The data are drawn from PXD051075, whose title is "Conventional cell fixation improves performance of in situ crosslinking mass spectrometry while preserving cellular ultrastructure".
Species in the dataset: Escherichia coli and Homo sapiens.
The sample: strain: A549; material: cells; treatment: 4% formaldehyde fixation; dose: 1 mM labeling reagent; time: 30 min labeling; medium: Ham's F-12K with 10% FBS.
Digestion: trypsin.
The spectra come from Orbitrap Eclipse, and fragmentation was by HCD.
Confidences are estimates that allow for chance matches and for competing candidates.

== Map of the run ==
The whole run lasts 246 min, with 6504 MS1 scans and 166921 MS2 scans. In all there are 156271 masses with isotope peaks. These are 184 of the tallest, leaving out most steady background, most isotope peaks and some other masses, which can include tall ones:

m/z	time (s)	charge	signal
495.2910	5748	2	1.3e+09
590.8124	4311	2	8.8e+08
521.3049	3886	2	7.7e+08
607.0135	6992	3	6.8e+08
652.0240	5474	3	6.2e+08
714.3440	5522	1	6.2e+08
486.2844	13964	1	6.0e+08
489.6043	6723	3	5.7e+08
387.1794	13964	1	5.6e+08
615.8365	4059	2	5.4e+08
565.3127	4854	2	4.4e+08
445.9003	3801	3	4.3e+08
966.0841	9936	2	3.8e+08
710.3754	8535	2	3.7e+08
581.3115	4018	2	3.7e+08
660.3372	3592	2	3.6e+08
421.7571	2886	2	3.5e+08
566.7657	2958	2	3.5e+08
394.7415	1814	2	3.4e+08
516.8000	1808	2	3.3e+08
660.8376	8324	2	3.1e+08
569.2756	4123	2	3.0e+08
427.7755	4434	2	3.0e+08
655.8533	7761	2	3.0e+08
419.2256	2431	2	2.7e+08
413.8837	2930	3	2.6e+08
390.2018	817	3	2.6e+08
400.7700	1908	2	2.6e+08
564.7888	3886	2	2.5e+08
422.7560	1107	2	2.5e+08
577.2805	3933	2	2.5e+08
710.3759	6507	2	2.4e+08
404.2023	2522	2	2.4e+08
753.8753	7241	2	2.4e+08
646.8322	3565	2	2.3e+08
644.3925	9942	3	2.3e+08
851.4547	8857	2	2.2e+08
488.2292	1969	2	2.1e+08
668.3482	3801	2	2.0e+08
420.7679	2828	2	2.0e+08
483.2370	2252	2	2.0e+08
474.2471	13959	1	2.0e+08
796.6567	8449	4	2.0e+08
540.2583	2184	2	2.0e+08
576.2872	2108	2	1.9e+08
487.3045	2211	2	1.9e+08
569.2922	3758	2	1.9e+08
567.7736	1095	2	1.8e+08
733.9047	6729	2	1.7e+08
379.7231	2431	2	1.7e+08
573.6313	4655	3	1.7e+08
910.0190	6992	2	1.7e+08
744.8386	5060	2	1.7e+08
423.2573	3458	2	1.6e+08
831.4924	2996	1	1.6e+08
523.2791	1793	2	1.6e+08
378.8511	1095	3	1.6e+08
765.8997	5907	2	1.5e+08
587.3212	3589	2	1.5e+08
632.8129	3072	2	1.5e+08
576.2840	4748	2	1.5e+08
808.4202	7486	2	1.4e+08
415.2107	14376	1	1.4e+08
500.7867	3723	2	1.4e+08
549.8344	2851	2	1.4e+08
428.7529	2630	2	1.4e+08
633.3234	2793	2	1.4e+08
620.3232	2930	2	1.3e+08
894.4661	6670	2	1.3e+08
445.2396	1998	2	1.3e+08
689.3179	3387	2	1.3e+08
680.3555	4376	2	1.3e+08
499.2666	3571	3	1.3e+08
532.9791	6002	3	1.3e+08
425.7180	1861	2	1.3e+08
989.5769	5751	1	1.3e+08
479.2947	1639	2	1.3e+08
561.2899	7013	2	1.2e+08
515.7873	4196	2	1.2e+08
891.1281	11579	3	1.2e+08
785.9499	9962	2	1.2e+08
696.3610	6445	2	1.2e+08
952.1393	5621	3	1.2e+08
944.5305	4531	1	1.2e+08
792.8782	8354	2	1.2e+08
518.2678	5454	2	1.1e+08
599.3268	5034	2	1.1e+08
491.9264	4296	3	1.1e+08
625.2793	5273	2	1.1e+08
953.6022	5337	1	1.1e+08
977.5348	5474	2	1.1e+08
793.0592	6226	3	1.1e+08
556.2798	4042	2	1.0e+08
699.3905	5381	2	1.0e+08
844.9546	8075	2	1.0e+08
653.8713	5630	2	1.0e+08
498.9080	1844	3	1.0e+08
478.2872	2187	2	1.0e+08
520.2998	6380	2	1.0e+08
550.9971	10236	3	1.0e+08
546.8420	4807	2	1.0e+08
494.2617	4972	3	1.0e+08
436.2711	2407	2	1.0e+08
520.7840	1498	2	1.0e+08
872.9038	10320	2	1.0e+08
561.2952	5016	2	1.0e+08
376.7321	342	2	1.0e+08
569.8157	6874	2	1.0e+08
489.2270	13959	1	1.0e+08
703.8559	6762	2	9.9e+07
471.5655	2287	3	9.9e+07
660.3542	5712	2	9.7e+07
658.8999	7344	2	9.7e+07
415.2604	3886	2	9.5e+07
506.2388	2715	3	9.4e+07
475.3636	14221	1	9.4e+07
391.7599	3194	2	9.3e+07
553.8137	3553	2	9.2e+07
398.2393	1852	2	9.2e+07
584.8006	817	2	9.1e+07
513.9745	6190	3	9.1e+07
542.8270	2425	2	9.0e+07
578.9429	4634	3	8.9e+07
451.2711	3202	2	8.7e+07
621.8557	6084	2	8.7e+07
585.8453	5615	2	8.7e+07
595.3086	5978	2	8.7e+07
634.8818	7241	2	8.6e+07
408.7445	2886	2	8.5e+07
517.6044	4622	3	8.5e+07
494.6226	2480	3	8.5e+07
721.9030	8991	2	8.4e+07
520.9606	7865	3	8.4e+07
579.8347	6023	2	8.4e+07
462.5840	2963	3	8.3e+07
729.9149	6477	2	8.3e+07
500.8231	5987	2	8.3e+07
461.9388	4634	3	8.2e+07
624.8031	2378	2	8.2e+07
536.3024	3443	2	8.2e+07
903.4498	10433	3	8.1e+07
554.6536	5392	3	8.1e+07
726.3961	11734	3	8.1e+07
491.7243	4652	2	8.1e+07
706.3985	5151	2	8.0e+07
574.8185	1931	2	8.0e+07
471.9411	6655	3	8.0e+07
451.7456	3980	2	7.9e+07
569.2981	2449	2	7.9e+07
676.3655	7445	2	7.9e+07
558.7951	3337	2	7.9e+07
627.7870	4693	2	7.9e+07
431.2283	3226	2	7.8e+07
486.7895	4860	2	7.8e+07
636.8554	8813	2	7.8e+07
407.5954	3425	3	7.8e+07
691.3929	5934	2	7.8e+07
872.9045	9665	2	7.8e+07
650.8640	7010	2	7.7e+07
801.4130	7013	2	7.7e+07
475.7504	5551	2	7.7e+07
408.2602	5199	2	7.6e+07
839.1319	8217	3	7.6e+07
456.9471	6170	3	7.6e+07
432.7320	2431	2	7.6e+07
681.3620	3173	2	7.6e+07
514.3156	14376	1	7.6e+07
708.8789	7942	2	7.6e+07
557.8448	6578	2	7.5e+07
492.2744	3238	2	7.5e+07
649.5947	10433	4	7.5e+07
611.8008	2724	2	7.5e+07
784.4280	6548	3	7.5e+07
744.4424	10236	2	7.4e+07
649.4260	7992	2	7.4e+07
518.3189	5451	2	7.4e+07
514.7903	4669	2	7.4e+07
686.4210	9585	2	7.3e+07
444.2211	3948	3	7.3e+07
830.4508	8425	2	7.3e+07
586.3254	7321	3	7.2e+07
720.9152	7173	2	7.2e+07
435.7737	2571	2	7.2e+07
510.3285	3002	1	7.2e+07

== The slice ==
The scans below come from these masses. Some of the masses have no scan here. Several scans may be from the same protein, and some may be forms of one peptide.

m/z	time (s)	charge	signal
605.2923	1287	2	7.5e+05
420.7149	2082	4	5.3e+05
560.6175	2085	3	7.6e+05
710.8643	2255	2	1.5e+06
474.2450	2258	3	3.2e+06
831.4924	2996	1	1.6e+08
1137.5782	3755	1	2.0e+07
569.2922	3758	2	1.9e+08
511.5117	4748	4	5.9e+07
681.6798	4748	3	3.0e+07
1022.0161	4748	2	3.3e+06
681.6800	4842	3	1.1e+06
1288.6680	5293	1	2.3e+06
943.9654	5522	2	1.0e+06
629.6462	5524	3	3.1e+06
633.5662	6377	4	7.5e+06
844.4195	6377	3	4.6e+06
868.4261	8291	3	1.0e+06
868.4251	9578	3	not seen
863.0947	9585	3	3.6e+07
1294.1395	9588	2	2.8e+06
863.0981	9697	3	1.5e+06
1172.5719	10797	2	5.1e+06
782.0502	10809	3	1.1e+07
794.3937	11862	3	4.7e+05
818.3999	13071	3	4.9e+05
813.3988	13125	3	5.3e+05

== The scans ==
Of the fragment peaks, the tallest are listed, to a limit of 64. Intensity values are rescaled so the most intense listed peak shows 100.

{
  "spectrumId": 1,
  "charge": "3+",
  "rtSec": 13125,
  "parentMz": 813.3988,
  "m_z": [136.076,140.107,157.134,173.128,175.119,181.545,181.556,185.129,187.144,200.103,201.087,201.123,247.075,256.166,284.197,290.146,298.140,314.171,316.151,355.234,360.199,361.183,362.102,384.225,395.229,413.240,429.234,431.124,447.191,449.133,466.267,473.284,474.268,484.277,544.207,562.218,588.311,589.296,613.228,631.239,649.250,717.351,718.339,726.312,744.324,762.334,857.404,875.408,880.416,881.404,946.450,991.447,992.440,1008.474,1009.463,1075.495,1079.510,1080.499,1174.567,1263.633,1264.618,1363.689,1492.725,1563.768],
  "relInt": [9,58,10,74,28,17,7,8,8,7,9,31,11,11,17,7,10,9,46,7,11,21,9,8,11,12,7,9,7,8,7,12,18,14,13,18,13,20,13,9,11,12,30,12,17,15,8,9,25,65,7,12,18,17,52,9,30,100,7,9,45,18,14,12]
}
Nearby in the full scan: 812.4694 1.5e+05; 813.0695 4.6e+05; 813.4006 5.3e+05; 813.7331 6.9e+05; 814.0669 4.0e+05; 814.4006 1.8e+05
Matches:
* SLDMDSIIAEVK[+57.0215]AQYEDIANR	90%
Interpreted peaks:
175.119 y1
360.199 y3
473.284 y4
588.311 y5
717.351 y6
880.416 y7
1008.474 y8
1079.510 y9
1264.618 y10
1363.689 y11
1563.768 y13
201.123 b2
316.151 b3
447.191 b4
562.218 b5
649.250 b6
762.334 b7
946.450 b9
1075.495 b10
1174.567 b11
991.447 y8-NH3
298.140 b3-H2O
544.207 b5-H2O
631.239 b6-H2O
744.324 b7-H2O
857.404 b8-H2O
173.128 a2
157.134 internal IA-CO
185.129 internal IA
200.103 internal AQ
201.087 internal AE
247.075 internal DM
314.171 internal IAE
362.102 internal DMD
413.240 internal IAEV
429.234 internal DSII
449.133 internal DMDS
136.076 immonium Y

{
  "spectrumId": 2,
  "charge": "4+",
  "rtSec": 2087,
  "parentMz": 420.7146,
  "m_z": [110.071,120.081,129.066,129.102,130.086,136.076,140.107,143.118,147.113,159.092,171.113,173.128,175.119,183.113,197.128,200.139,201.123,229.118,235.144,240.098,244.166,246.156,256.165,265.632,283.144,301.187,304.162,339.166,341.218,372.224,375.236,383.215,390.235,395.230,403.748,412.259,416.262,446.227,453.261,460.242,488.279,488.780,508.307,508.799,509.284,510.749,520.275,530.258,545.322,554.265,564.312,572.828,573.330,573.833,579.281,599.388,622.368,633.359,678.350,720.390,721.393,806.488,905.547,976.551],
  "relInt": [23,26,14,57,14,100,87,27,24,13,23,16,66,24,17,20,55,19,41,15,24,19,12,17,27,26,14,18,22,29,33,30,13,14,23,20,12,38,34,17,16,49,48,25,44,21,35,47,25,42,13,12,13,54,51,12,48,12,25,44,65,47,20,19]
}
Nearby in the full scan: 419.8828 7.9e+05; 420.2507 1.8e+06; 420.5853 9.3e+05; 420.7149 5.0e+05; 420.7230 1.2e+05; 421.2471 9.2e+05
Matches:
* TKTEISEMNRN[+0.9840]ISR	60%
* TKTEISEMN[+0.9840]RNISR	25%
Positional isomers that this scan does not fully resolve.
Interpreted peaks (top candidate):
175.119 y1
375.236 y3
446.227 y7^2
510.749 y8^2
554.265 y9^2
460.242 b4
573.330 b5

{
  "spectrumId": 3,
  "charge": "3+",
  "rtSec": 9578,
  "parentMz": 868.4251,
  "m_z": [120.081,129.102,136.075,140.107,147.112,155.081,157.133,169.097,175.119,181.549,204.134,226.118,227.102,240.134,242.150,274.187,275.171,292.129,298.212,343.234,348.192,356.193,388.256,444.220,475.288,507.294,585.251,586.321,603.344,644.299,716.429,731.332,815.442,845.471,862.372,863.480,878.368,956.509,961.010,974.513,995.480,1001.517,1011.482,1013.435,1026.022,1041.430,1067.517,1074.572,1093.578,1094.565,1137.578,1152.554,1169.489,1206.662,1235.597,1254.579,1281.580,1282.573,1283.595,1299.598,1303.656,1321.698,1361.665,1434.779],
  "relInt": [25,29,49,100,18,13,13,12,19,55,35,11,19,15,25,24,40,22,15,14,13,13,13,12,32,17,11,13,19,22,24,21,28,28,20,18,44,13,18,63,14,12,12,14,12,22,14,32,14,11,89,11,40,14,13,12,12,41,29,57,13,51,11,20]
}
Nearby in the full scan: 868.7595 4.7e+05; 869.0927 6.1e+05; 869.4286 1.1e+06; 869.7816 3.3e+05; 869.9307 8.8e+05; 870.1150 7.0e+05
Matches:
* SRAEAESM[+15.9949]YQIK[+56.0262]YEELQSLAGK	90%
Interpreted peaks:
147.112 y1
204.134 y2
275.171 y3
388.256 y4
475.288 y5
603.344 y6
716.429 y7
845.471 y8
974.513 y9
1137.578 y10
1321.698 y11
1434.779 y12
444.220 b4
644.299 b6
731.332 b7
878.368 b8
1041.430 b9
1169.489 b10
585.251 b10^2
1282.573 b11
129.102 y1-H2O
586.321 y6-NH3
956.509 y9-H2O
1013.435 a9
1254.579 a11
242.150 internal QI
292.129 internal YQ
298.212 internal IK[+56.0262]
348.192 internal K[+56.0262]Y
136.075 immonium Y

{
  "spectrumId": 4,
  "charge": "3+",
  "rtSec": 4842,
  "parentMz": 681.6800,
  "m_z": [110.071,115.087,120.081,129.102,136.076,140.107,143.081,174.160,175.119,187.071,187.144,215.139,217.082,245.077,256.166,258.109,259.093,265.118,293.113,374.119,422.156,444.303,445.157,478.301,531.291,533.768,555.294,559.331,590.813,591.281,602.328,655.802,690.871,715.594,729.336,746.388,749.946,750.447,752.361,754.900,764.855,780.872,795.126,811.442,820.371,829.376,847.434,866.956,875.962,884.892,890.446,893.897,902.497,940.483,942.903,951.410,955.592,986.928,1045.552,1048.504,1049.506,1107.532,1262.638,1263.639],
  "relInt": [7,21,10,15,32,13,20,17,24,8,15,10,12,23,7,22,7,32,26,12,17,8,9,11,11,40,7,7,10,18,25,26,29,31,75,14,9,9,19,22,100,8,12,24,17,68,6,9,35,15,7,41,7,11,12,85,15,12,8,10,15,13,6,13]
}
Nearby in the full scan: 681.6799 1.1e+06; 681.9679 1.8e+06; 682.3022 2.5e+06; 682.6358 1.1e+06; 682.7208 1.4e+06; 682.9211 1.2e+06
Matches:
* YEELQSLAGK[+56.0262]HGDDLRR	85%
Interpreted peaks:
175.119 y1
444.303 y3
559.331 y4
555.294 y9^2
590.813 y10^2
690.871 y12^2
754.900 y13^2
811.442 y14^2
875.962 y15^2
940.483 y16^2
293.113 b2
422.156 b3
746.388 y13-NH3^2
866.956 y15-H2O^2
265.118 a2
110.071 immonium H
136.076 immonium Y

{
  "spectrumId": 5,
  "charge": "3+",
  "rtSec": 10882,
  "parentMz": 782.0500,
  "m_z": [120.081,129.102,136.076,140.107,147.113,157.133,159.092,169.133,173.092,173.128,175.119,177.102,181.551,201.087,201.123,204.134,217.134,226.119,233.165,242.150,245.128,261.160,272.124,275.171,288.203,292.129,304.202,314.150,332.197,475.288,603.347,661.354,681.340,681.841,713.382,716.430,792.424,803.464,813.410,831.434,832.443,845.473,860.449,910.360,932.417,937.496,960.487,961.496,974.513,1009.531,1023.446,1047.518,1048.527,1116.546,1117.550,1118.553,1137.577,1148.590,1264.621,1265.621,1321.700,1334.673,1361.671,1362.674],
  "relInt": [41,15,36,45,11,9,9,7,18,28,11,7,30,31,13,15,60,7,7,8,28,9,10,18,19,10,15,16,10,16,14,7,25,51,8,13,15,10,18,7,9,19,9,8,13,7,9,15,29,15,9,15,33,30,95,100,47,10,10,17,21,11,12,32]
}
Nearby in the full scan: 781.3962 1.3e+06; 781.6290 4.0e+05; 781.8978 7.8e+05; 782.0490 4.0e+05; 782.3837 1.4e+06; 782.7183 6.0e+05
Relative to scan 3, the neutral mass is about 259.13 Da lighter. Shared peaks include scan 3's y3, y5, y6, y7, y8, y9, y10 and y11. Moved by the same mass: that scan's b10 to 910.360 (b8 here), b11 to 1023.446 (b9 here).
Matches:
* AEAESMYQIK[+56.0262]YEELQSLAGK	90%
Interpreted peaks:
147.113 y1
204.134 y2
275.171 y3
475.288 y5
603.347 y6
716.430 y7
845.473 y8
974.513 y9
1137.577 y10
1321.700 y11
661.354 y11^2
201.087 b2
272.124 b3
910.360 b8
1023.446 b9
129.102 y1-H2O
173.092 a2
242.150 internal LAG
136.076 immonium Y

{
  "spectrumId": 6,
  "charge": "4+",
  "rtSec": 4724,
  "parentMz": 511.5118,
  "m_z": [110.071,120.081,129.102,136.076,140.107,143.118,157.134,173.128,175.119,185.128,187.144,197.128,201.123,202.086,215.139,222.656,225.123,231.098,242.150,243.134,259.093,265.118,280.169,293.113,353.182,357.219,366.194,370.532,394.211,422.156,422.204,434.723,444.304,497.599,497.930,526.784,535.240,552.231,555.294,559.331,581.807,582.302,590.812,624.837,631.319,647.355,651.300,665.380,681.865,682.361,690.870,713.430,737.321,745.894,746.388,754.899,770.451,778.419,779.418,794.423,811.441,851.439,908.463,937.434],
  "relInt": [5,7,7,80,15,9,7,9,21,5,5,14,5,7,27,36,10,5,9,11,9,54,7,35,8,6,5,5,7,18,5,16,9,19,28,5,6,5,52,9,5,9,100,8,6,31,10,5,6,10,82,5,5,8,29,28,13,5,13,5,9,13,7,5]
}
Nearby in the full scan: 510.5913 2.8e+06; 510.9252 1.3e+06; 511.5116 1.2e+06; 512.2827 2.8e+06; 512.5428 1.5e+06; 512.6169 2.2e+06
The same neutral mass as scan 4, in a different charge state, but 2 min earlier. Recurring here: that scan's y1, y3, y4, y9^2, y10^2, y12^2, y13^2 and y14^2.
Matches:
* YEELQSLAGK[+56.0262]HGDDLRR	90%
Interpreted peaks:
175.119 y1
444.304 y3
222.656 y3^2
559.331 y4
280.169 y4^2
366.194 y6^2
434.723 y7^2
526.784 y8^2
555.294 y9^2
370.532 y9^3
590.812 y10^2
394.211 y10^3
647.355 y11^2
690.870 y12^2
754.899 y13^2
811.441 y14^2
293.113 b2
422.156 b3
535.240 b4
581.807 y10-H2O^2
582.302 y10-NH3^2
681.865 y12-H2O^2
682.361 y12-NH3^2
745.894 y13-H2O^2
746.388 y13-NH3^2
265.118 a2
157.134 internal LA-CO
173.128 internal SL-CO
185.128 internal LA
201.123 internal SL
215.139 internal EL-CO
225.123 internal EL-H2O
231.098 internal EE-CO
242.150 internal LQ
243.134 internal EL
259.093 internal EE
110.071 immonium H
136.076 immonium Y

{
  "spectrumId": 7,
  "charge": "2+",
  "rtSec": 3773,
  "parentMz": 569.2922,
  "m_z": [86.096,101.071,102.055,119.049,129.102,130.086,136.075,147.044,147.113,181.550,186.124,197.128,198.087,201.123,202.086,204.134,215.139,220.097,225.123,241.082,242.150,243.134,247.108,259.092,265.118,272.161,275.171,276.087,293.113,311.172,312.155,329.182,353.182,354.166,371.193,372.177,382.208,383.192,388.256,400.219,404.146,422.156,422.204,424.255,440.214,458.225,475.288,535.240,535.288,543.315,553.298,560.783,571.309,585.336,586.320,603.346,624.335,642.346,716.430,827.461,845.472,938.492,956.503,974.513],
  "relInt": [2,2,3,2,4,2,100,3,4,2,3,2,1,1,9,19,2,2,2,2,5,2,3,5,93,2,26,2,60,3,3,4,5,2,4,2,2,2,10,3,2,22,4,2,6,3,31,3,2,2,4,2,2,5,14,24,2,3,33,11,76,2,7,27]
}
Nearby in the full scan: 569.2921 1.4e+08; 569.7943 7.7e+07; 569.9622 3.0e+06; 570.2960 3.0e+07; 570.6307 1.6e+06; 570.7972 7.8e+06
Relative to scan 6, this peptide measures about 905.45 Da lighter. The peaks in common include that scan's b2, b3 and b4.
Matches:
* YEELQSLAGK	99%
Interpreted peaks:
147.113 y1
204.134 y2
275.171 y3
388.256 y4
475.288 y5
603.346 y6
716.430 y7
845.472 y8
974.513 y9
293.113 b2
422.156 b3
535.240 b4
129.102 y1-H2O
130.086 y1-NH3
186.124 y2-H2O
585.336 y6-H2O
586.320 y6-NH3
827.461 y8-H2O
956.503 y9-H2O
404.146 b3-H2O
265.118 a2
560.783 p-NH3^2
201.123 internal SL
215.139 internal EL-CO
225.123 internal EL-H2O
241.082 internal EE-H2O
242.150 internal LQ
243.134 internal EL
259.092 internal EE
272.161 internal SLA
311.172 internal LQS-H2O
329.182 internal LQS
353.182 internal ELQ-H2O
354.166 internal EEL-H2O
371.193 internal ELQ
372.177 internal EEL
400.219 internal QSLA
458.225 internal ELQS
86.096 immonium L/I
101.071 immonium Q
102.055 immonium E
136.075 immonium Y

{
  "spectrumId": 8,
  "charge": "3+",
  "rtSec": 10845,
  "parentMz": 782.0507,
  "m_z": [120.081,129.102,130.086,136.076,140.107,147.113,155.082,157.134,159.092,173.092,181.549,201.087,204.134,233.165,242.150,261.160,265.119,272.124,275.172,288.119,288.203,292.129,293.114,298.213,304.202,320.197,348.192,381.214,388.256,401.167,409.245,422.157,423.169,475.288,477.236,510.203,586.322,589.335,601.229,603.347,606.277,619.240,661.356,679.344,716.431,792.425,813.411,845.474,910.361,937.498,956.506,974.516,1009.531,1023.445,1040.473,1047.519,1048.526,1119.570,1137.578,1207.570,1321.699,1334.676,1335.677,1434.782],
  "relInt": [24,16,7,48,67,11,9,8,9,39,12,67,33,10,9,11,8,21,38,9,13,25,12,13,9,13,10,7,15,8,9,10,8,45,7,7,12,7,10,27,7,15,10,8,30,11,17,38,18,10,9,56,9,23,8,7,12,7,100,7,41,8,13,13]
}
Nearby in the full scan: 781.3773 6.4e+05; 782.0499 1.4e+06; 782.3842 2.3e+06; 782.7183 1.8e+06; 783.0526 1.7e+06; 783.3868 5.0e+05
The same precursor as scan 5. The peaks in common include scan 5's y5, y6, y7, y8, y9, y10, y11 and y11^2.
Matches:
* AEAESMYQIK[+56.0262]YEELQSLAGK	90%
Interpreted peaks:
147.113 y1
204.134 y2
275.172 y3
388.256 y4
475.288 y5
603.347 y6
716.431 y7
845.474 y8
974.516 y9
1137.578 y10
1321.699 y11
661.356 y11^2
1434.782 y12
201.087 b2
272.124 b3
401.167 b4
619.240 b6
910.361 b8
1023.445 b9
1207.570 b10
129.102 y1-H2O
130.086 y1-NH3
586.322 y6-NH3
956.506 y9-H2O
1119.570 y10-H2O
601.229 b6-H2O
173.092 a2
242.150 internal QI
265.119 internal YE-CO
288.119 internal AES
292.129 internal YQ
293.114 internal YE
298.213 internal IK[+56.0262]
320.197 internal K[+56.0262]Y-CO
348.192 internal K[+56.0262]Y
422.157 internal YEE
423.169 internal MYQ
477.236 internal K[+56.0262]YE
510.203 internal SMYQ
589.335 internal YQIK[+56.0262]
606.277 internal K[+56.0262]YEE
136.076 immonium Y

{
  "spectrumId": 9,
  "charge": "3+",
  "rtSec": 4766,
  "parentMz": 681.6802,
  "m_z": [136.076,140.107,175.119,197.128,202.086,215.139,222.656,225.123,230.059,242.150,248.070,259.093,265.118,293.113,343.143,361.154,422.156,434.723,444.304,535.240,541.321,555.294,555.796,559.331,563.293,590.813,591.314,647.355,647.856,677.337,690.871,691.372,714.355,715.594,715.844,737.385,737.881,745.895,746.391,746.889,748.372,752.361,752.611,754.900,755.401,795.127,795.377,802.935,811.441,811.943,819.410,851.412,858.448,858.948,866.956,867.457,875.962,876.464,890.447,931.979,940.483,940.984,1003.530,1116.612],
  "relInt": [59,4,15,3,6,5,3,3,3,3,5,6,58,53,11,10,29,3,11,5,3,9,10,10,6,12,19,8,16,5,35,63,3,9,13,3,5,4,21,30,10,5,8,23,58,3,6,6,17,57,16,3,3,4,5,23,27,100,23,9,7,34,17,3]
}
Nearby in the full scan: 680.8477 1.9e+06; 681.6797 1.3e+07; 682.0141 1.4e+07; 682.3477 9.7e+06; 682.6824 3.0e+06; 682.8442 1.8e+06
The same precursor as scan 4. Shared peaks include that scan's y4, y9^2, y10^2, y12^2, y13^2, y14^2, y15^2 and y16^2.
Matches:
* YEELQSLAGK[+56.0262]HGDDLRR	90%
Interpreted peaks:
175.119 y1
444.304 y3
222.656 y3^2
559.331 y4
434.723 y7^2
555.294 y9^2
590.813 y10^2
647.355 y11^2
690.871 y12^2
754.900 y13^2
811.441 y14^2
875.962 y15^2
940.483 y16^2
293.113 b2
422.156 b3
535.240 b4
541.321 y4-H2O
714.355 y6-NH3
851.412 y7-NH3
745.895 y13-H2O^2
746.391 y13-NH3^2
802.935 y14-NH3^2
866.956 y15-H2O^2
867.457 y15-NH3^2
931.979 y16-NH3^2
265.118 a2
242.150 internal LQ
259.093 internal EE
136.076 immonium Y
555.796 y9^2 13C
746.889 y13-NH3^2 13C

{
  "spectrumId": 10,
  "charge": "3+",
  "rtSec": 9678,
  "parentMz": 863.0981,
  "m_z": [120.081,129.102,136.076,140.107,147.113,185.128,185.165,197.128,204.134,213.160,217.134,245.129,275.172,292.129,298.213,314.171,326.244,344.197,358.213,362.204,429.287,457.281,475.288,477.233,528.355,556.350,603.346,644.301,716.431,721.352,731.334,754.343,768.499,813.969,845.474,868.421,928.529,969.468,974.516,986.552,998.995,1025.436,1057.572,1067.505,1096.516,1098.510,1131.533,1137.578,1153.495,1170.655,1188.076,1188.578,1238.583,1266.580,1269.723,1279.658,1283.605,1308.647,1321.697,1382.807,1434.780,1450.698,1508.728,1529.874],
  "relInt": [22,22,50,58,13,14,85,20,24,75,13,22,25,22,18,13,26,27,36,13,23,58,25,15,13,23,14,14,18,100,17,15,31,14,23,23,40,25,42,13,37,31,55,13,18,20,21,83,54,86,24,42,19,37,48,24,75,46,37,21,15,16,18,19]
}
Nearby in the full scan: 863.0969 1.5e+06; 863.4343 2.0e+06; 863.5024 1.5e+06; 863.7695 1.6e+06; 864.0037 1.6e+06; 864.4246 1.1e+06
Against scan 3, the neutral mass is about 15.98 Da lighter. Shared peaks include scan 3's y5, y6, y7, y8, y9, y10, y11 and y12. Shifted by that mass: that scan's b9 to 1025.436, b10 to 1153.495, b11 to 1266.580.
Matches:
* SRAEAESMYQIK[+56.0262]YEELQSLAGK	90%
Interpreted peaks:
147.113 y1
204.134 y2
275.172 y3
475.288 y5
603.346 y6
716.431 y7
845.474 y8
974.516 y9
1137.578 y10
1321.697 y11
1434.780 y12
644.301 b6
731.334 b7
1025.436 b9
1153.495 b10
1266.580 b11
1450.698 b12
129.102 y1-H2O
457.281 y5-H2O
1238.583 a11
477.233 internal K[+56.0262]YE
136.076 immonium Y

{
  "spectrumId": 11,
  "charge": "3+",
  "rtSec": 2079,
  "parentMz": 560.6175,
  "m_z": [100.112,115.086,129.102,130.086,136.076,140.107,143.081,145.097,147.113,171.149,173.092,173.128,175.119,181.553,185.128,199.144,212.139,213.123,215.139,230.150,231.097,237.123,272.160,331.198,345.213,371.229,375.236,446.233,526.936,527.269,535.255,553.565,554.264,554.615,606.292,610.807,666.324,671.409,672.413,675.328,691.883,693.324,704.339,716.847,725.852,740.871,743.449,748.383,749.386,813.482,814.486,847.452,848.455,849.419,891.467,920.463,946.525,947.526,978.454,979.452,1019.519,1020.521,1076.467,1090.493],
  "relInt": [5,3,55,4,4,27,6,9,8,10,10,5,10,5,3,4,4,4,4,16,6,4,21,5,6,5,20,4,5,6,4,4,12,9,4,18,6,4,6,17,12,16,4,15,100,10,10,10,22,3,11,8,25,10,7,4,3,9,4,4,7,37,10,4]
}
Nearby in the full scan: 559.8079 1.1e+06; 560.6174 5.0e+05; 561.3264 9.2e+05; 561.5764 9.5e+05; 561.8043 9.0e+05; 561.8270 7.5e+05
Matches:
* TKTEISEMNRN[+0.9840]ISR	85%
* TKTEISEMN[+0.9840]RNISR	10%
Positional isomers that this scan does not fully resolve.
Interpreted peaks (top candidate):
175.119 y1
375.236 y3
554.264 y9^2
610.807 y10^2
675.328 y11^2
725.852 y12^2
526.936 y13^3
230.150 b2
331.198 b3
237.123 y4-NH3^2
1090.493 y9-NH3
666.324 y11-H2O^2
716.847 y12-H2O^2
212.139 b2-H2O
213.123 b2-NH3
554.615 p-H2O^3
527.269 y13^3 13C

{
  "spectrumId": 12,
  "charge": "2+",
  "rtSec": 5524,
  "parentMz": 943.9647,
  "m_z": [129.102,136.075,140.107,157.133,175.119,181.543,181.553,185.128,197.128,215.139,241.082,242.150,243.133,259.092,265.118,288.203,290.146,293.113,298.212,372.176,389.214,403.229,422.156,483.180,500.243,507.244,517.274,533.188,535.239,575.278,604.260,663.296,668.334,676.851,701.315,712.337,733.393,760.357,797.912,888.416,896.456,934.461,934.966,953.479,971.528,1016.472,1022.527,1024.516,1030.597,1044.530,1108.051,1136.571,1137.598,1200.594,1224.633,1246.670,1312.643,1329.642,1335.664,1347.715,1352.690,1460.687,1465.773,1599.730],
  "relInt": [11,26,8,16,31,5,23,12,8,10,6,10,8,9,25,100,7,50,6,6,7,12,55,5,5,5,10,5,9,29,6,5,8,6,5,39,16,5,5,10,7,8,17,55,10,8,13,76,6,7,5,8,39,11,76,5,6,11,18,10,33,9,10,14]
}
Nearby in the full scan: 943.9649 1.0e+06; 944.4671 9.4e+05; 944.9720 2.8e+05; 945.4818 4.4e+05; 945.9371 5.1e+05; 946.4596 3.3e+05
Relative to scan 6, this peptide measures about 156.10 Da lighter. Recurring here: scan 6's b2, b3, b4 and y1. Shifted by that mass, divided by the ion's charge: scan 6's y3 to 288.203 (y2 here), y4 to 403.229 (y3 here), y13^2 to 676.851 (y12^2 here), y14^2 to 733.393 (y13^2 here).
Matches:
* YEELQSLAGK[+56.0262]HGDDLR	90%
Interpreted peaks:
175.119 y1
288.203 y2
403.229 y3
575.278 y5
712.337 y6
896.456 y7
953.479 y8
1024.516 y9
1137.598 y10
1224.633 y11
1352.690 y12
676.851 y12^2
1465.773 y13
733.393 y13^2
797.912 y14^2
293.113 b2
422.156 b3
535.239 b4
663.296 b5
1312.643 b11
1599.730 b14
500.243 y4-H2O
1335.664 y12-NH3
668.334 y12-NH3^2
265.118 a2
507.244 a4
934.966 p-H2O^2
157.133 internal LA-CO
185.128 internal LA
215.139 internal EL-CO
241.082 internal EE-H2O
242.150 internal LQ
243.133 internal EL
259.092 internal EE
372.176 internal EEL
136.075 immonium Y

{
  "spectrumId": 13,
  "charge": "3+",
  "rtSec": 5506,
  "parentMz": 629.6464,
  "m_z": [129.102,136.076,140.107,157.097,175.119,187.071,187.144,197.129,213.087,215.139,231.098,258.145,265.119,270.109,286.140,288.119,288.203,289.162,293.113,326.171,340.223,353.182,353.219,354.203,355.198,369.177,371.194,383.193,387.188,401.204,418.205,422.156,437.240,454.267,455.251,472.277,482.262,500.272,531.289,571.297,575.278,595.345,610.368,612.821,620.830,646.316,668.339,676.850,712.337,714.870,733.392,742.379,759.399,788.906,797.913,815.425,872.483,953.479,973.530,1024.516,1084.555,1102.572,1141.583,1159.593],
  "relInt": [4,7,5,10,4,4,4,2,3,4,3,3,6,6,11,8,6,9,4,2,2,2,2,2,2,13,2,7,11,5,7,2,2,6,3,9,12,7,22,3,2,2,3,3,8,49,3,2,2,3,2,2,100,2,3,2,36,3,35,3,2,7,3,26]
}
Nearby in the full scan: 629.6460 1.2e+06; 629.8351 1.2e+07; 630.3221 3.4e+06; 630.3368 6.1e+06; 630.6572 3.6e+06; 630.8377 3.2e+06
Matches:
* YEELQSLAGK[+56.0262]HGDDLR	40%
Interpreted peaks:
175.119 y1
288.203 y2
575.278 y5
712.337 y6
953.479 y8
1024.516 y9
612.821 y11^2
676.850 y12^2
733.392 y13^2
797.913 y14^2
293.113 b2
422.156 b3
668.339 y12-NH3^2
788.906 y14-H2O^2
265.119 a2
136.076 immonium Y

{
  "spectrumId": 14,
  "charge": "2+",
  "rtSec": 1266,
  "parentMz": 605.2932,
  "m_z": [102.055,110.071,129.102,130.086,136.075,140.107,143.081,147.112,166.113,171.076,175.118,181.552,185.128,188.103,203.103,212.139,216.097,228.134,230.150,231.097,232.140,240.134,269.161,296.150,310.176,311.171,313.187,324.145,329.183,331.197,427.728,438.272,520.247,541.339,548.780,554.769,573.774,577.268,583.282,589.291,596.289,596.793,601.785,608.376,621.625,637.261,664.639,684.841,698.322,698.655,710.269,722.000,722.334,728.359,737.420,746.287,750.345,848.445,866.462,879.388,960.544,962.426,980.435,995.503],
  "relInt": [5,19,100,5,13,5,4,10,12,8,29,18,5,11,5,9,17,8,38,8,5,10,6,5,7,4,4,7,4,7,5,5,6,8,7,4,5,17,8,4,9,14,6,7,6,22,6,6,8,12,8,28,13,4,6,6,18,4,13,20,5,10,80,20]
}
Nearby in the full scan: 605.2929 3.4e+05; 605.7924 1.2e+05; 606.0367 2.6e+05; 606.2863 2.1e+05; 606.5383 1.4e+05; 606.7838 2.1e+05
Relative to scan 11, this peptide measures about 470.26 Da lighter. Shared peaks include scan 11's b2, b3 and y1.
Matches:
* TKTEISEMN[+0.9840]R	90%
Interpreted peaks:
175.118 y1
637.261 y5
750.345 y6
879.388 y7
980.435 y8
554.769 y9^2
230.150 b2
331.197 b3
962.426 y8-H2O
212.139 b2-H2O
313.187 b3-H2O
596.289 p-H2O^2
102.055 immonium E

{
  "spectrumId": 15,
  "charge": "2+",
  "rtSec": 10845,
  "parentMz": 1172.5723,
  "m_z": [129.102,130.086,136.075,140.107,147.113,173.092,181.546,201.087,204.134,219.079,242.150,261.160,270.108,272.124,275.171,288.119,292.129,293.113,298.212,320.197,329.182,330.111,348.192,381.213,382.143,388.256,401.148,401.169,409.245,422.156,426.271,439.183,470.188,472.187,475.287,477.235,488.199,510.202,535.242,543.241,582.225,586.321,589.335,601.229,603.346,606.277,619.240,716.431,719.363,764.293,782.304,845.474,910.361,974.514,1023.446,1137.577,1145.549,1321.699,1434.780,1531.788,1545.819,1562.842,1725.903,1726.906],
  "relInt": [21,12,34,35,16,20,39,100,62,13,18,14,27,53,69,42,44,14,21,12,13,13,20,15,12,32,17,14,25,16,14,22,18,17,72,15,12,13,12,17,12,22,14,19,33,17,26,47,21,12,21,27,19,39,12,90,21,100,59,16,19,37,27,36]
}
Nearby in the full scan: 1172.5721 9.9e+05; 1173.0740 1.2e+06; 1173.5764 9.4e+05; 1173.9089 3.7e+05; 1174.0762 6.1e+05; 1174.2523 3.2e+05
Same neutral mass as scan 8, in a different charge state and at about the same time. Recurring here: scan 8's y5, y6, y7, y8, y9, y10, y11 and y12.
Matches:
* AEAESMYQIK[+56.0262]YEELQSLAGK	90%
Interpreted peaks:
147.113 y1
204.134 y2
275.171 y3
388.256 y4
475.287 y5
603.346 y6
716.431 y7
845.474 y8
974.514 y9
1137.577 y10
1321.699 y11
1434.780 y12
1562.842 y13
1725.903 y14
201.087 b2
272.124 b3
401.169 b4
488.199 b5
619.240 b6
782.304 b7
910.361 b8
1023.446 b9
129.102 y1-H2O
130.086 y1-NH3
586.321 y6-NH3
1545.819 y13-NH3
470.188 b5-H2O
601.229 b6-H2O
764.293 b7-H2O
173.092 a2
219.079 internal SM
242.150 internal QI
270.108 internal AES-H2O
288.119 internal AES
292.129 internal YQ
293.113 internal YE
298.212 internal IK[+56.0262]
320.197 internal K[+56.0262]Y-CO
329.182 internal LQS
348.192 internal K[+56.0262]Y
382.143 internal SMY
422.156 internal YEE
426.271 internal QIK[+56.0262]
477.235 internal K[+56.0262]YE
510.202 internal SMYQ
535.242 internal YEEL
589.335 internal YQIK[+56.0262]
606.277 internal K[+56.0262]YEE
136.075 immonium Y
1726.906 y14 13C

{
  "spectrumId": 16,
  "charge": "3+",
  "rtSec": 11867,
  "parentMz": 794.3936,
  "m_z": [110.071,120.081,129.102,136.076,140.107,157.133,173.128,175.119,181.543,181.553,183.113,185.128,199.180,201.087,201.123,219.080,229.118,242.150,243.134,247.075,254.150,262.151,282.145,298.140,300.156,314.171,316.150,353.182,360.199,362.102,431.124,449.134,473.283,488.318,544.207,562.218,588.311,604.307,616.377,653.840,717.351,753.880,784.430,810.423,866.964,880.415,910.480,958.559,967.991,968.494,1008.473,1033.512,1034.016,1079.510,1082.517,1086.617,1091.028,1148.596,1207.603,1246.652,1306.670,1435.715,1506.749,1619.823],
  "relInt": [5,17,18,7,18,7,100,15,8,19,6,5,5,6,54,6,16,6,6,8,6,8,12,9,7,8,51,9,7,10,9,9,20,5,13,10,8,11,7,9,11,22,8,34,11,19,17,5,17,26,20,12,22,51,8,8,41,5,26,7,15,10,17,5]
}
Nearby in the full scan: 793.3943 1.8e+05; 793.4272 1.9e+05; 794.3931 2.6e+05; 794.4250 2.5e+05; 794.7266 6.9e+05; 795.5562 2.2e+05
Relative to scan 1, this peptide measures about 57.02 Da lighter. Shared peaks include scan 1's y1, y3, y4, y5, y6, y7, y8 and y9. Shifted by that mass: that scan's y10 to 1207.603, y11 to 1306.670, y13 to 1506.749.
Matches:
* SLDMDSIIAEVKAQYEDIANR	99%
Interpreted peaks:
175.119 y1
360.199 y3
473.283 y4
588.311 y5
717.351 y6
880.415 y7
1008.473 y8
1079.510 y9
1207.603 y10
604.307 y10^2
1306.670 y11
653.840 y11^2
1435.715 y12
1506.749 y13
753.880 y13^2
1619.823 y14
810.423 y14^2
866.964 y15^2
910.480 y16^2
967.991 y17^2
1033.512 y18^2
1091.028 y19^2
201.123 b2
316.150 b3
562.218 b5
1082.517 y19-NH3^2
183.113 b2-H2O
298.140 b3-H2O
544.207 b5-H2O
173.128 a2
157.133 internal IA-CO
185.128 internal IA
201.087 internal AE
219.080 internal DM-CO
229.118 internal LD
247.075 internal DM
282.145 internal AEV-H2O
300.156 internal AEV
314.171 internal IAE
362.102 internal DMD
449.134 internal DMDS
136.076 immonium Y
968.494 y17^2 13C
1034.016 y18^2 13C

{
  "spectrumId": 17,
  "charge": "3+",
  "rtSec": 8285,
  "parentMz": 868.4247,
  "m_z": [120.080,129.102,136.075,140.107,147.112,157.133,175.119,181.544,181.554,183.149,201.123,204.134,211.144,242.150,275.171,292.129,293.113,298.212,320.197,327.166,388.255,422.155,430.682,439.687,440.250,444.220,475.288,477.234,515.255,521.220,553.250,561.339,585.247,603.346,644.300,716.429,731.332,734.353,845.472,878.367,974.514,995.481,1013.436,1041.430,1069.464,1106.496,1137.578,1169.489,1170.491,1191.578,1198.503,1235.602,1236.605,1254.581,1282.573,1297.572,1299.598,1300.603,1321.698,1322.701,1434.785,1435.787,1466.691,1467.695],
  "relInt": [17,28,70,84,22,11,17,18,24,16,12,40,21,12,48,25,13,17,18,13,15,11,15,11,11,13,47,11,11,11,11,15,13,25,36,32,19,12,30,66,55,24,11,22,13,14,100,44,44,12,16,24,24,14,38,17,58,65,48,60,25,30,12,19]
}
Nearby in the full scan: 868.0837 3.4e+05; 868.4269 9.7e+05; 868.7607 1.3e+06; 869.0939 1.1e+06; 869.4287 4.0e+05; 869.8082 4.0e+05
The same precursor as scan 3, but 22 min earlier. The peaks in common include that scan's y5, y6, y7, y8, y9, y10, y11 and y12.
Matches:
* SRAEAESM[+15.9949]YQIK[+56.0262]YEELQSLAGK	90%
Interpreted peaks:
147.112 y1
204.134 y2
275.171 y3
388.255 y4
475.288 y5
603.346 y6
716.429 y7
845.472 y8
974.514 y9
1137.578 y10
1321.698 y11
1434.785 y12
444.220 b4
515.255 b5
644.300 b6
731.332 b7
878.367 b8
439.687 b8^2
1041.430 b9
521.220 b9^2
1169.489 b10
585.247 b10^2
1282.573 b11
1466.691 b12
129.102 y1-H2O
430.682 b8-H2O^2
1191.578 b20-H2O^2
1013.436 a9
1254.581 a11
201.123 internal SL
242.150 internal QI
292.129 internal YQ
293.113 internal YE
298.212 internal IK[+56.0262]
422.155 internal YEE
477.234 internal K[+56.0262]YE
136.075 immonium Y
1170.491 b10 13C
1322.701 y11 13C
1435.787 y12 13C
1467.695 b12 13C

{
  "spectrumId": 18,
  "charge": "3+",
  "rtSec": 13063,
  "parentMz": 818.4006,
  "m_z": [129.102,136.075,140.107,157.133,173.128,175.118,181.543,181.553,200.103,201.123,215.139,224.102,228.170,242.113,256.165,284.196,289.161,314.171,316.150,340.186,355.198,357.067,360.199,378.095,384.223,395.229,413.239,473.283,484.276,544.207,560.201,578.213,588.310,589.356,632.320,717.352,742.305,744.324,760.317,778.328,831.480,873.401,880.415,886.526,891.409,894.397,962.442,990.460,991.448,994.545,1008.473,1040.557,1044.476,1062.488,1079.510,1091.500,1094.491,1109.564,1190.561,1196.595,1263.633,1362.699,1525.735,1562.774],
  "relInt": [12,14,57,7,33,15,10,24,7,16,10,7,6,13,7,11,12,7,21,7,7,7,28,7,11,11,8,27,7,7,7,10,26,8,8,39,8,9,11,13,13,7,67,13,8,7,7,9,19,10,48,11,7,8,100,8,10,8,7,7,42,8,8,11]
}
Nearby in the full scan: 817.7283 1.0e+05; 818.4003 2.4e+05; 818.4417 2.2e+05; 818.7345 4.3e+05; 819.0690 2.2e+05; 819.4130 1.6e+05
Against scan 1, this peptide measures about 15.01 Da heavier. Shared peaks include scan 1's y1, y3, y4, y5, y6, y7, y8 and y9.
Matches:
* SLDM[+15.9949]DSIIAEVK[+56.0262]AQYEDIANR	90%
Interpreted peaks:
175.118 y1
289.161 y2
360.199 y3
473.283 y4
588.310 y5
717.352 y6
880.415 y7
1008.473 y8
1079.510 y9
1263.633 y10
632.320 y10^2
1362.699 y11
1562.774 y13
201.123 b2
316.150 b3
578.213 b5
778.328 b7
891.409 b8
962.442 b9
1091.500 b10
1190.561 b11
990.460 y8-H2O
991.448 y8-NH3
1062.488 y9-NH3
560.201 b5-H2O
760.317 b7-H2O
873.401 b8-H2O
173.128 a2
200.103 internal AQ
228.170 internal K[+56.0262]A-CO
256.165 internal K[+56.0262]A
284.196 internal VK[+56.0262]
314.171 internal IAE
378.095 internal DM[+15.9949]D
384.223 internal K[+56.0262]AQ
395.229 internal EVK[+56.0262]-H2O
413.239 internal EVK[+56.0262]
484.276 internal AEVK[+56.0262]
136.075 immonium Y

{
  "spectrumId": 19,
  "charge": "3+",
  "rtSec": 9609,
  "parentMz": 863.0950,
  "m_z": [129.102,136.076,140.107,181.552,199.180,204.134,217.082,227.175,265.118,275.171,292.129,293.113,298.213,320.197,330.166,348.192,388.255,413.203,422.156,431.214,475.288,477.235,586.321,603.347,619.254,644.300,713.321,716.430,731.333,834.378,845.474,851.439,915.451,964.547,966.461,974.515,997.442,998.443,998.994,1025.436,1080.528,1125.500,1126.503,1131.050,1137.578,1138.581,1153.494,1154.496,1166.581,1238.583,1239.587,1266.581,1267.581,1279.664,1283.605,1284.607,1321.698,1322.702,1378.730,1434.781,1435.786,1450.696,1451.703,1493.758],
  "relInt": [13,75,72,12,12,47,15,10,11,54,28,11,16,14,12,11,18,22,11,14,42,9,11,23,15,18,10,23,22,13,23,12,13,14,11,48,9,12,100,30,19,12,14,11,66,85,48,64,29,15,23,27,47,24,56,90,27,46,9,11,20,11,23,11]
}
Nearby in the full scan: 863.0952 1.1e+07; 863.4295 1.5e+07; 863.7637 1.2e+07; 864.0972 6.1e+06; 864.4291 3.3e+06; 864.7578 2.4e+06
The same precursor as scan 10. Shared peaks include scan 10's y5, y6, y7, y8, y9, y10, y11 and y12.
Matches:
* SRAEAESMYQIK[+56.0262]YEELQSLAGK	90%
Interpreted peaks:
204.134 y2
275.171 y3
388.255 y4
475.288 y5
603.347 y6
716.430 y7
845.474 y8
974.515 y9
1137.578 y10
1321.698 y11
1434.781 y12
644.300 b6
731.333 b7
1025.436 b9
1153.494 b10
1266.581 b11
1450.696 b12
129.102 y1-H2O
586.321 y6-NH3
713.321 b7-H2O
997.442 a9
1125.500 a10
1238.583 a11
422.156 internal YEE
477.235 internal K[+56.0262]YE
136.076 immonium Y
1126.503 a10 13C
1138.581 y10 13C
1154.496 b10 13C
1239.587 a11 13C

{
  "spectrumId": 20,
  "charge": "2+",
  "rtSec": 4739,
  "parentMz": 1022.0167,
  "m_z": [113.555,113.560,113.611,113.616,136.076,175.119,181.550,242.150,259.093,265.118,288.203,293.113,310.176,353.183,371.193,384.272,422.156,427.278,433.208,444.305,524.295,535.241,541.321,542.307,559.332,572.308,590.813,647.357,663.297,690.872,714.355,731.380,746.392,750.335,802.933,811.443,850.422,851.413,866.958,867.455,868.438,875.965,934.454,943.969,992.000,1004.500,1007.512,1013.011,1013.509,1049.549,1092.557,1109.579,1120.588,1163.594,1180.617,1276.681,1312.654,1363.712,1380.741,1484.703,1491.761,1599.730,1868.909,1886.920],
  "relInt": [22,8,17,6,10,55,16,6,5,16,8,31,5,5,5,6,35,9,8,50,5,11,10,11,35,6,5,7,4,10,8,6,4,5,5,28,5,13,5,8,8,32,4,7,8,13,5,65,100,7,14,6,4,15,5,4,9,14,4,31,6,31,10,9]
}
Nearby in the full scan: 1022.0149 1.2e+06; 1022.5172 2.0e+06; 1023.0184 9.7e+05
The same neutral mass as scan 9, in a different charge state and at about the same time. Recurring here: that scan's y1, y3, y4, y10^2, y11^2, y12^2, y14^2 and y15^2.
Matches:
* YEELQSLAGK[+56.0262]HGDDLRR	90%
Interpreted peaks:
175.119 y1
444.305 y3
559.332 y4
731.380 y6
868.438 y7
1109.579 y9
1180.617 y10
590.813 y10^2
647.357 y11^2
1380.741 y12
690.872 y12^2
811.443 y14^2
875.965 y15^2
293.113 b2
422.156 b3
535.241 b4
663.297 b5
750.335 b6
934.454 b8
1312.654 b11
1484.703 b13
1599.730 b14
1868.909 b16
427.278 y3-NH3
541.321 y4-H2O
542.307 y4-NH3
714.355 y6-NH3
850.422 y7-H2O
851.413 y7-NH3
1092.557 y9-NH3
1163.594 y10-NH3
1276.681 y11-NH3
1363.712 y12-NH3
1491.761 y13-NH3
746.392 y13-NH3^2
802.933 y14-NH3^2
866.958 y15-H2O^2
867.455 y15-NH3^2
265.118 a2
1013.011 p-H2O^2
1013.509 p-NH3^2
242.150 internal LQ
259.093 internal EE
353.183 internal ELQ-H2O
371.193 internal ELQ
136.076 immonium Y

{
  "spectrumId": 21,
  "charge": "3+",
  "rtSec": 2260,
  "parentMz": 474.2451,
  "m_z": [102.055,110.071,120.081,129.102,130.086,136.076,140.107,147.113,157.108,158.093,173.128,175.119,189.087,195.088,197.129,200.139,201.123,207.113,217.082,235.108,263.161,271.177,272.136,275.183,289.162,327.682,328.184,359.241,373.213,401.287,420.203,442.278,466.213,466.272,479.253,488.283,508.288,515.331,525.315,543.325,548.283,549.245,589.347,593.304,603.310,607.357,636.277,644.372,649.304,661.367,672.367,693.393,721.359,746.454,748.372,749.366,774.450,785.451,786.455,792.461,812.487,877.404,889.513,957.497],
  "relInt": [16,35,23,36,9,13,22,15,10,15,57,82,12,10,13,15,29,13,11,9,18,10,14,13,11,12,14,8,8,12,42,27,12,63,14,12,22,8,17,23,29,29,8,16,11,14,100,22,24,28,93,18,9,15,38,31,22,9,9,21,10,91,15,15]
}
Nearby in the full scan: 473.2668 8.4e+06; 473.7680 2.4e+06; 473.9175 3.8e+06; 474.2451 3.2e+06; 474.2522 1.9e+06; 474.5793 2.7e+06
Matches:
* RTK[+56.0262]TEISEMNR	90%
Interpreted peaks:
175.119 y1
289.162 y2
420.203 y3
549.245 y4
636.277 y5
749.366 y6
442.278 b3
543.325 b4
672.367 b5
785.451 b6
157.108 y1-H2O
158.093 y1-NH3
272.136 y2-NH3
525.315 b4-H2O
263.161 b4-H2O^2
327.682 b5-H2O^2
515.331 a4
644.372 a5
102.055 immonium E

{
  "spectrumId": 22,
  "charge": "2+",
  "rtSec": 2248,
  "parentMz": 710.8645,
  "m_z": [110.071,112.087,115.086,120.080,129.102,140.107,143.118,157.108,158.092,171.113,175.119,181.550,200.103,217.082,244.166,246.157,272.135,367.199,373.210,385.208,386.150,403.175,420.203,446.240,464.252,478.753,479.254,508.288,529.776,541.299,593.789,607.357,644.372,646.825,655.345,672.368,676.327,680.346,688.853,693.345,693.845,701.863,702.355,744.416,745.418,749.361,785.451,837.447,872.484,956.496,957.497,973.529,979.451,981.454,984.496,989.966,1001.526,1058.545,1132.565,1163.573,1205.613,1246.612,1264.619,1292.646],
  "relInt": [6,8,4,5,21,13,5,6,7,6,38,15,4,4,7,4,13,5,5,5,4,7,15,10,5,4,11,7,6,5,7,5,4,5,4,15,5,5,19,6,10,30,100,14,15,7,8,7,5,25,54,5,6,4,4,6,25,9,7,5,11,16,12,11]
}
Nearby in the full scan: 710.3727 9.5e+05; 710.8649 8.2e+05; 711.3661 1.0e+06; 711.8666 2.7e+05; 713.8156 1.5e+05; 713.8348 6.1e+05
Same neutral mass as scan 21, in a different charge state and at about the same time. Recurring here: that scan's b5, b6, y1, y3 and y6.
Matches:
* RTK[+56.0262]TEISEMNR	90%
Interpreted peaks:
175.119 y1
420.203 y3
749.361 y6
979.451 y8
1163.573 y9
1264.619 y10
672.368 b5
785.451 b6
872.484 b7
1001.526 b8
1132.565 b9
1246.612 b10
157.108 y1-H2O
158.092 y1-NH3
272.135 y2-NH3
403.175 y3-NH3
655.345 b5-NH3
984.496 b8-NH3
644.372 a5
973.529 a8
701.863 p-H2O^2
702.355 p-NH3^2
217.082 internal SE
112.087 immonium R-NH3

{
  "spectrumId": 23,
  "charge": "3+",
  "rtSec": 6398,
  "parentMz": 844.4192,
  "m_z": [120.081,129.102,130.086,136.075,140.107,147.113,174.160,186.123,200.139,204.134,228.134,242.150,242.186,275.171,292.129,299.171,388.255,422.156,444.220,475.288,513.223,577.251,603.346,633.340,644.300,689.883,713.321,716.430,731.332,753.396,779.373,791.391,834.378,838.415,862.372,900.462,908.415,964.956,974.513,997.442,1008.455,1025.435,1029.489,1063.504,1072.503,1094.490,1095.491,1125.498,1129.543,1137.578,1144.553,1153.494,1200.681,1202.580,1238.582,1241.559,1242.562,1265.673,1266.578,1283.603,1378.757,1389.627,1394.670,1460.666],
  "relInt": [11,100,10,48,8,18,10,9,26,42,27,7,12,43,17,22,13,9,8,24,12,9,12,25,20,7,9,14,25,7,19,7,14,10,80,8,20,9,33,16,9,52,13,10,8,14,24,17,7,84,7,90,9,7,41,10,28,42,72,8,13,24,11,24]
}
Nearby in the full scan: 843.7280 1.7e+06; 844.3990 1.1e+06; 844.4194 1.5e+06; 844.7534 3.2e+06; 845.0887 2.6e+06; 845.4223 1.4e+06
Compared with scan 19, this peptide measures about 56.03 Da lighter. The peaks in common include scan 19's y2, y3, y4, y5, y6, y7, y9 and y10. Moved by the same mass: scan 19's b12 to 1394.670, y11 to 1265.673, y12 to 1378.757.
Matches:
* SRAEAESMYQIKYEELQSLAGK	99%
Interpreted peaks:
147.113 y1
204.134 y2
275.171 y3
388.255 y4
475.288 y5
603.346 y6
716.430 y7
974.513 y9
1137.578 y10
1265.673 y11
633.340 y11^2
1378.757 y12
689.883 y12^2
1144.553 y20^2
444.220 b4
644.300 b6
731.332 b7
862.372 b8
1025.435 b9
513.223 b9^2
1153.494 b10
577.251 b10^2
1266.578 b11
1394.670 b12
779.373 b13^2
908.415 b15^2
964.956 b16^2
1072.503 b18^2
129.102 y1-H2O
130.086 y1-NH3
186.123 y2-H2O
713.321 b7-H2O
1063.504 b18-H2O^2
834.378 a8
997.442 a9
1125.498 a10
1238.582 a11
838.415 p-H2O^3
242.150 internal QI
242.186 internal IK
292.129 internal YQ
422.156 internal YEE
136.075 immonium Y

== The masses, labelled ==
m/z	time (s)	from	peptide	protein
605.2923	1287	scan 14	TKTEISEMN[+0.9840]R	KRT8 (or a close relative)
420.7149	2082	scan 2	TKTEISEMNRN[+0.9840]ISR (site uncertain)	KRT8 (or a close relative)
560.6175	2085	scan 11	TKTEISEMNRN[+0.9840]ISR (site uncertain)	KRT8 (or a close relative)
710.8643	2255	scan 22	RTK[+56.0262]TEISEMNR	KRT8 (or a close relative)
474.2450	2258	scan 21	RTK[+56.0262]TEISEMNR	KRT8 (or a close relative)
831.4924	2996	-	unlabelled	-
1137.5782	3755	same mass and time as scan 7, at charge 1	YEELQSLAGK	KRT8 (or a close relative)
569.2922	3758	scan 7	YEELQSLAGK	KRT8 (or a close relative)
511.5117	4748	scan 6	YEELQSLAGK[+56.0262]HGDDLRR	KRT8 (or a close relative)
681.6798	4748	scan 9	YEELQSLAGK[+56.0262]HGDDLRR	KRT8 (or a close relative)
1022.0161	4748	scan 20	YEELQSLAGK[+56.0262]HGDDLRR	KRT8 (or a close relative)
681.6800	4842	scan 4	YEELQSLAGK[+56.0262]HGDDLRR	KRT8 (or a close relative)
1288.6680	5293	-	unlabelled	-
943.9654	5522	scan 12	YEELQSLAGK[+56.0262]HGDDLR	KRT8 (or a close relative)
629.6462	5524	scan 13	YEELQSLAGK[+56.0262]HGDDLR (only a guess)	KRT8 (or a close relative), if the peptide is right
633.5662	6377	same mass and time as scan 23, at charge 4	SRAEAESMYQIKYEELQSLAGK	KRT8 (or a close relative)
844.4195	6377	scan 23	SRAEAESMYQIKYEELQSLAGK	KRT8 (or a close relative)
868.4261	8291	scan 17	SRAEAESM[+15.9949]YQIK[+56.0262]YEELQSLAGK	KRT8 (or a close relative)
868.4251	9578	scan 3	SRAEAESM[+15.9949]YQIK[+56.0262]YEELQSLAGK	KRT8 (or a close relative)
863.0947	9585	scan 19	SRAEAESMYQIK[+56.0262]YEELQSLAGK	KRT8 (or a close relative)
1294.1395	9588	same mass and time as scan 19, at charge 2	SRAEAESMYQIK[+56.0262]YEELQSLAGK	KRT8 (or a close relative)
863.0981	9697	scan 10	SRAEAESMYQIK[+56.0262]YEELQSLAGK	KRT8 (or a close relative)
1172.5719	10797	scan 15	AEAESMYQIK[+56.0262]YEELQSLAGK	KRT8 (or a close relative)
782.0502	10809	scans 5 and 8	AEAESMYQIK[+56.0262]YEELQSLAGK	KRT8 (or a close relative)
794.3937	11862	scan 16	SLDMDSIIAEVKAQYEDIANR	KRT8 (or a close relative)
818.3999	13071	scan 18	SLDM[+15.9949]DSIIAEVK[+56.0262]AQYEDIANR	KRT8 (or a close relative)
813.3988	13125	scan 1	SLDMDSIIAEVK[+57.0215]AQYEDIANR	KRT8 (or a close relative)

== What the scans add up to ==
- Scans 1, 2, 3, 4, 5, 6, 7, 8, 9, 10, 11, 12, 14, 15, 16, 17, 18, 19, 20, 21, 22 and 23: 9 peptides of Keratin, type II cytoskeletal 8 (KRT8, P05787). These scans cover residues 253-316 of its 483 residues. Scan 13 may belong here too.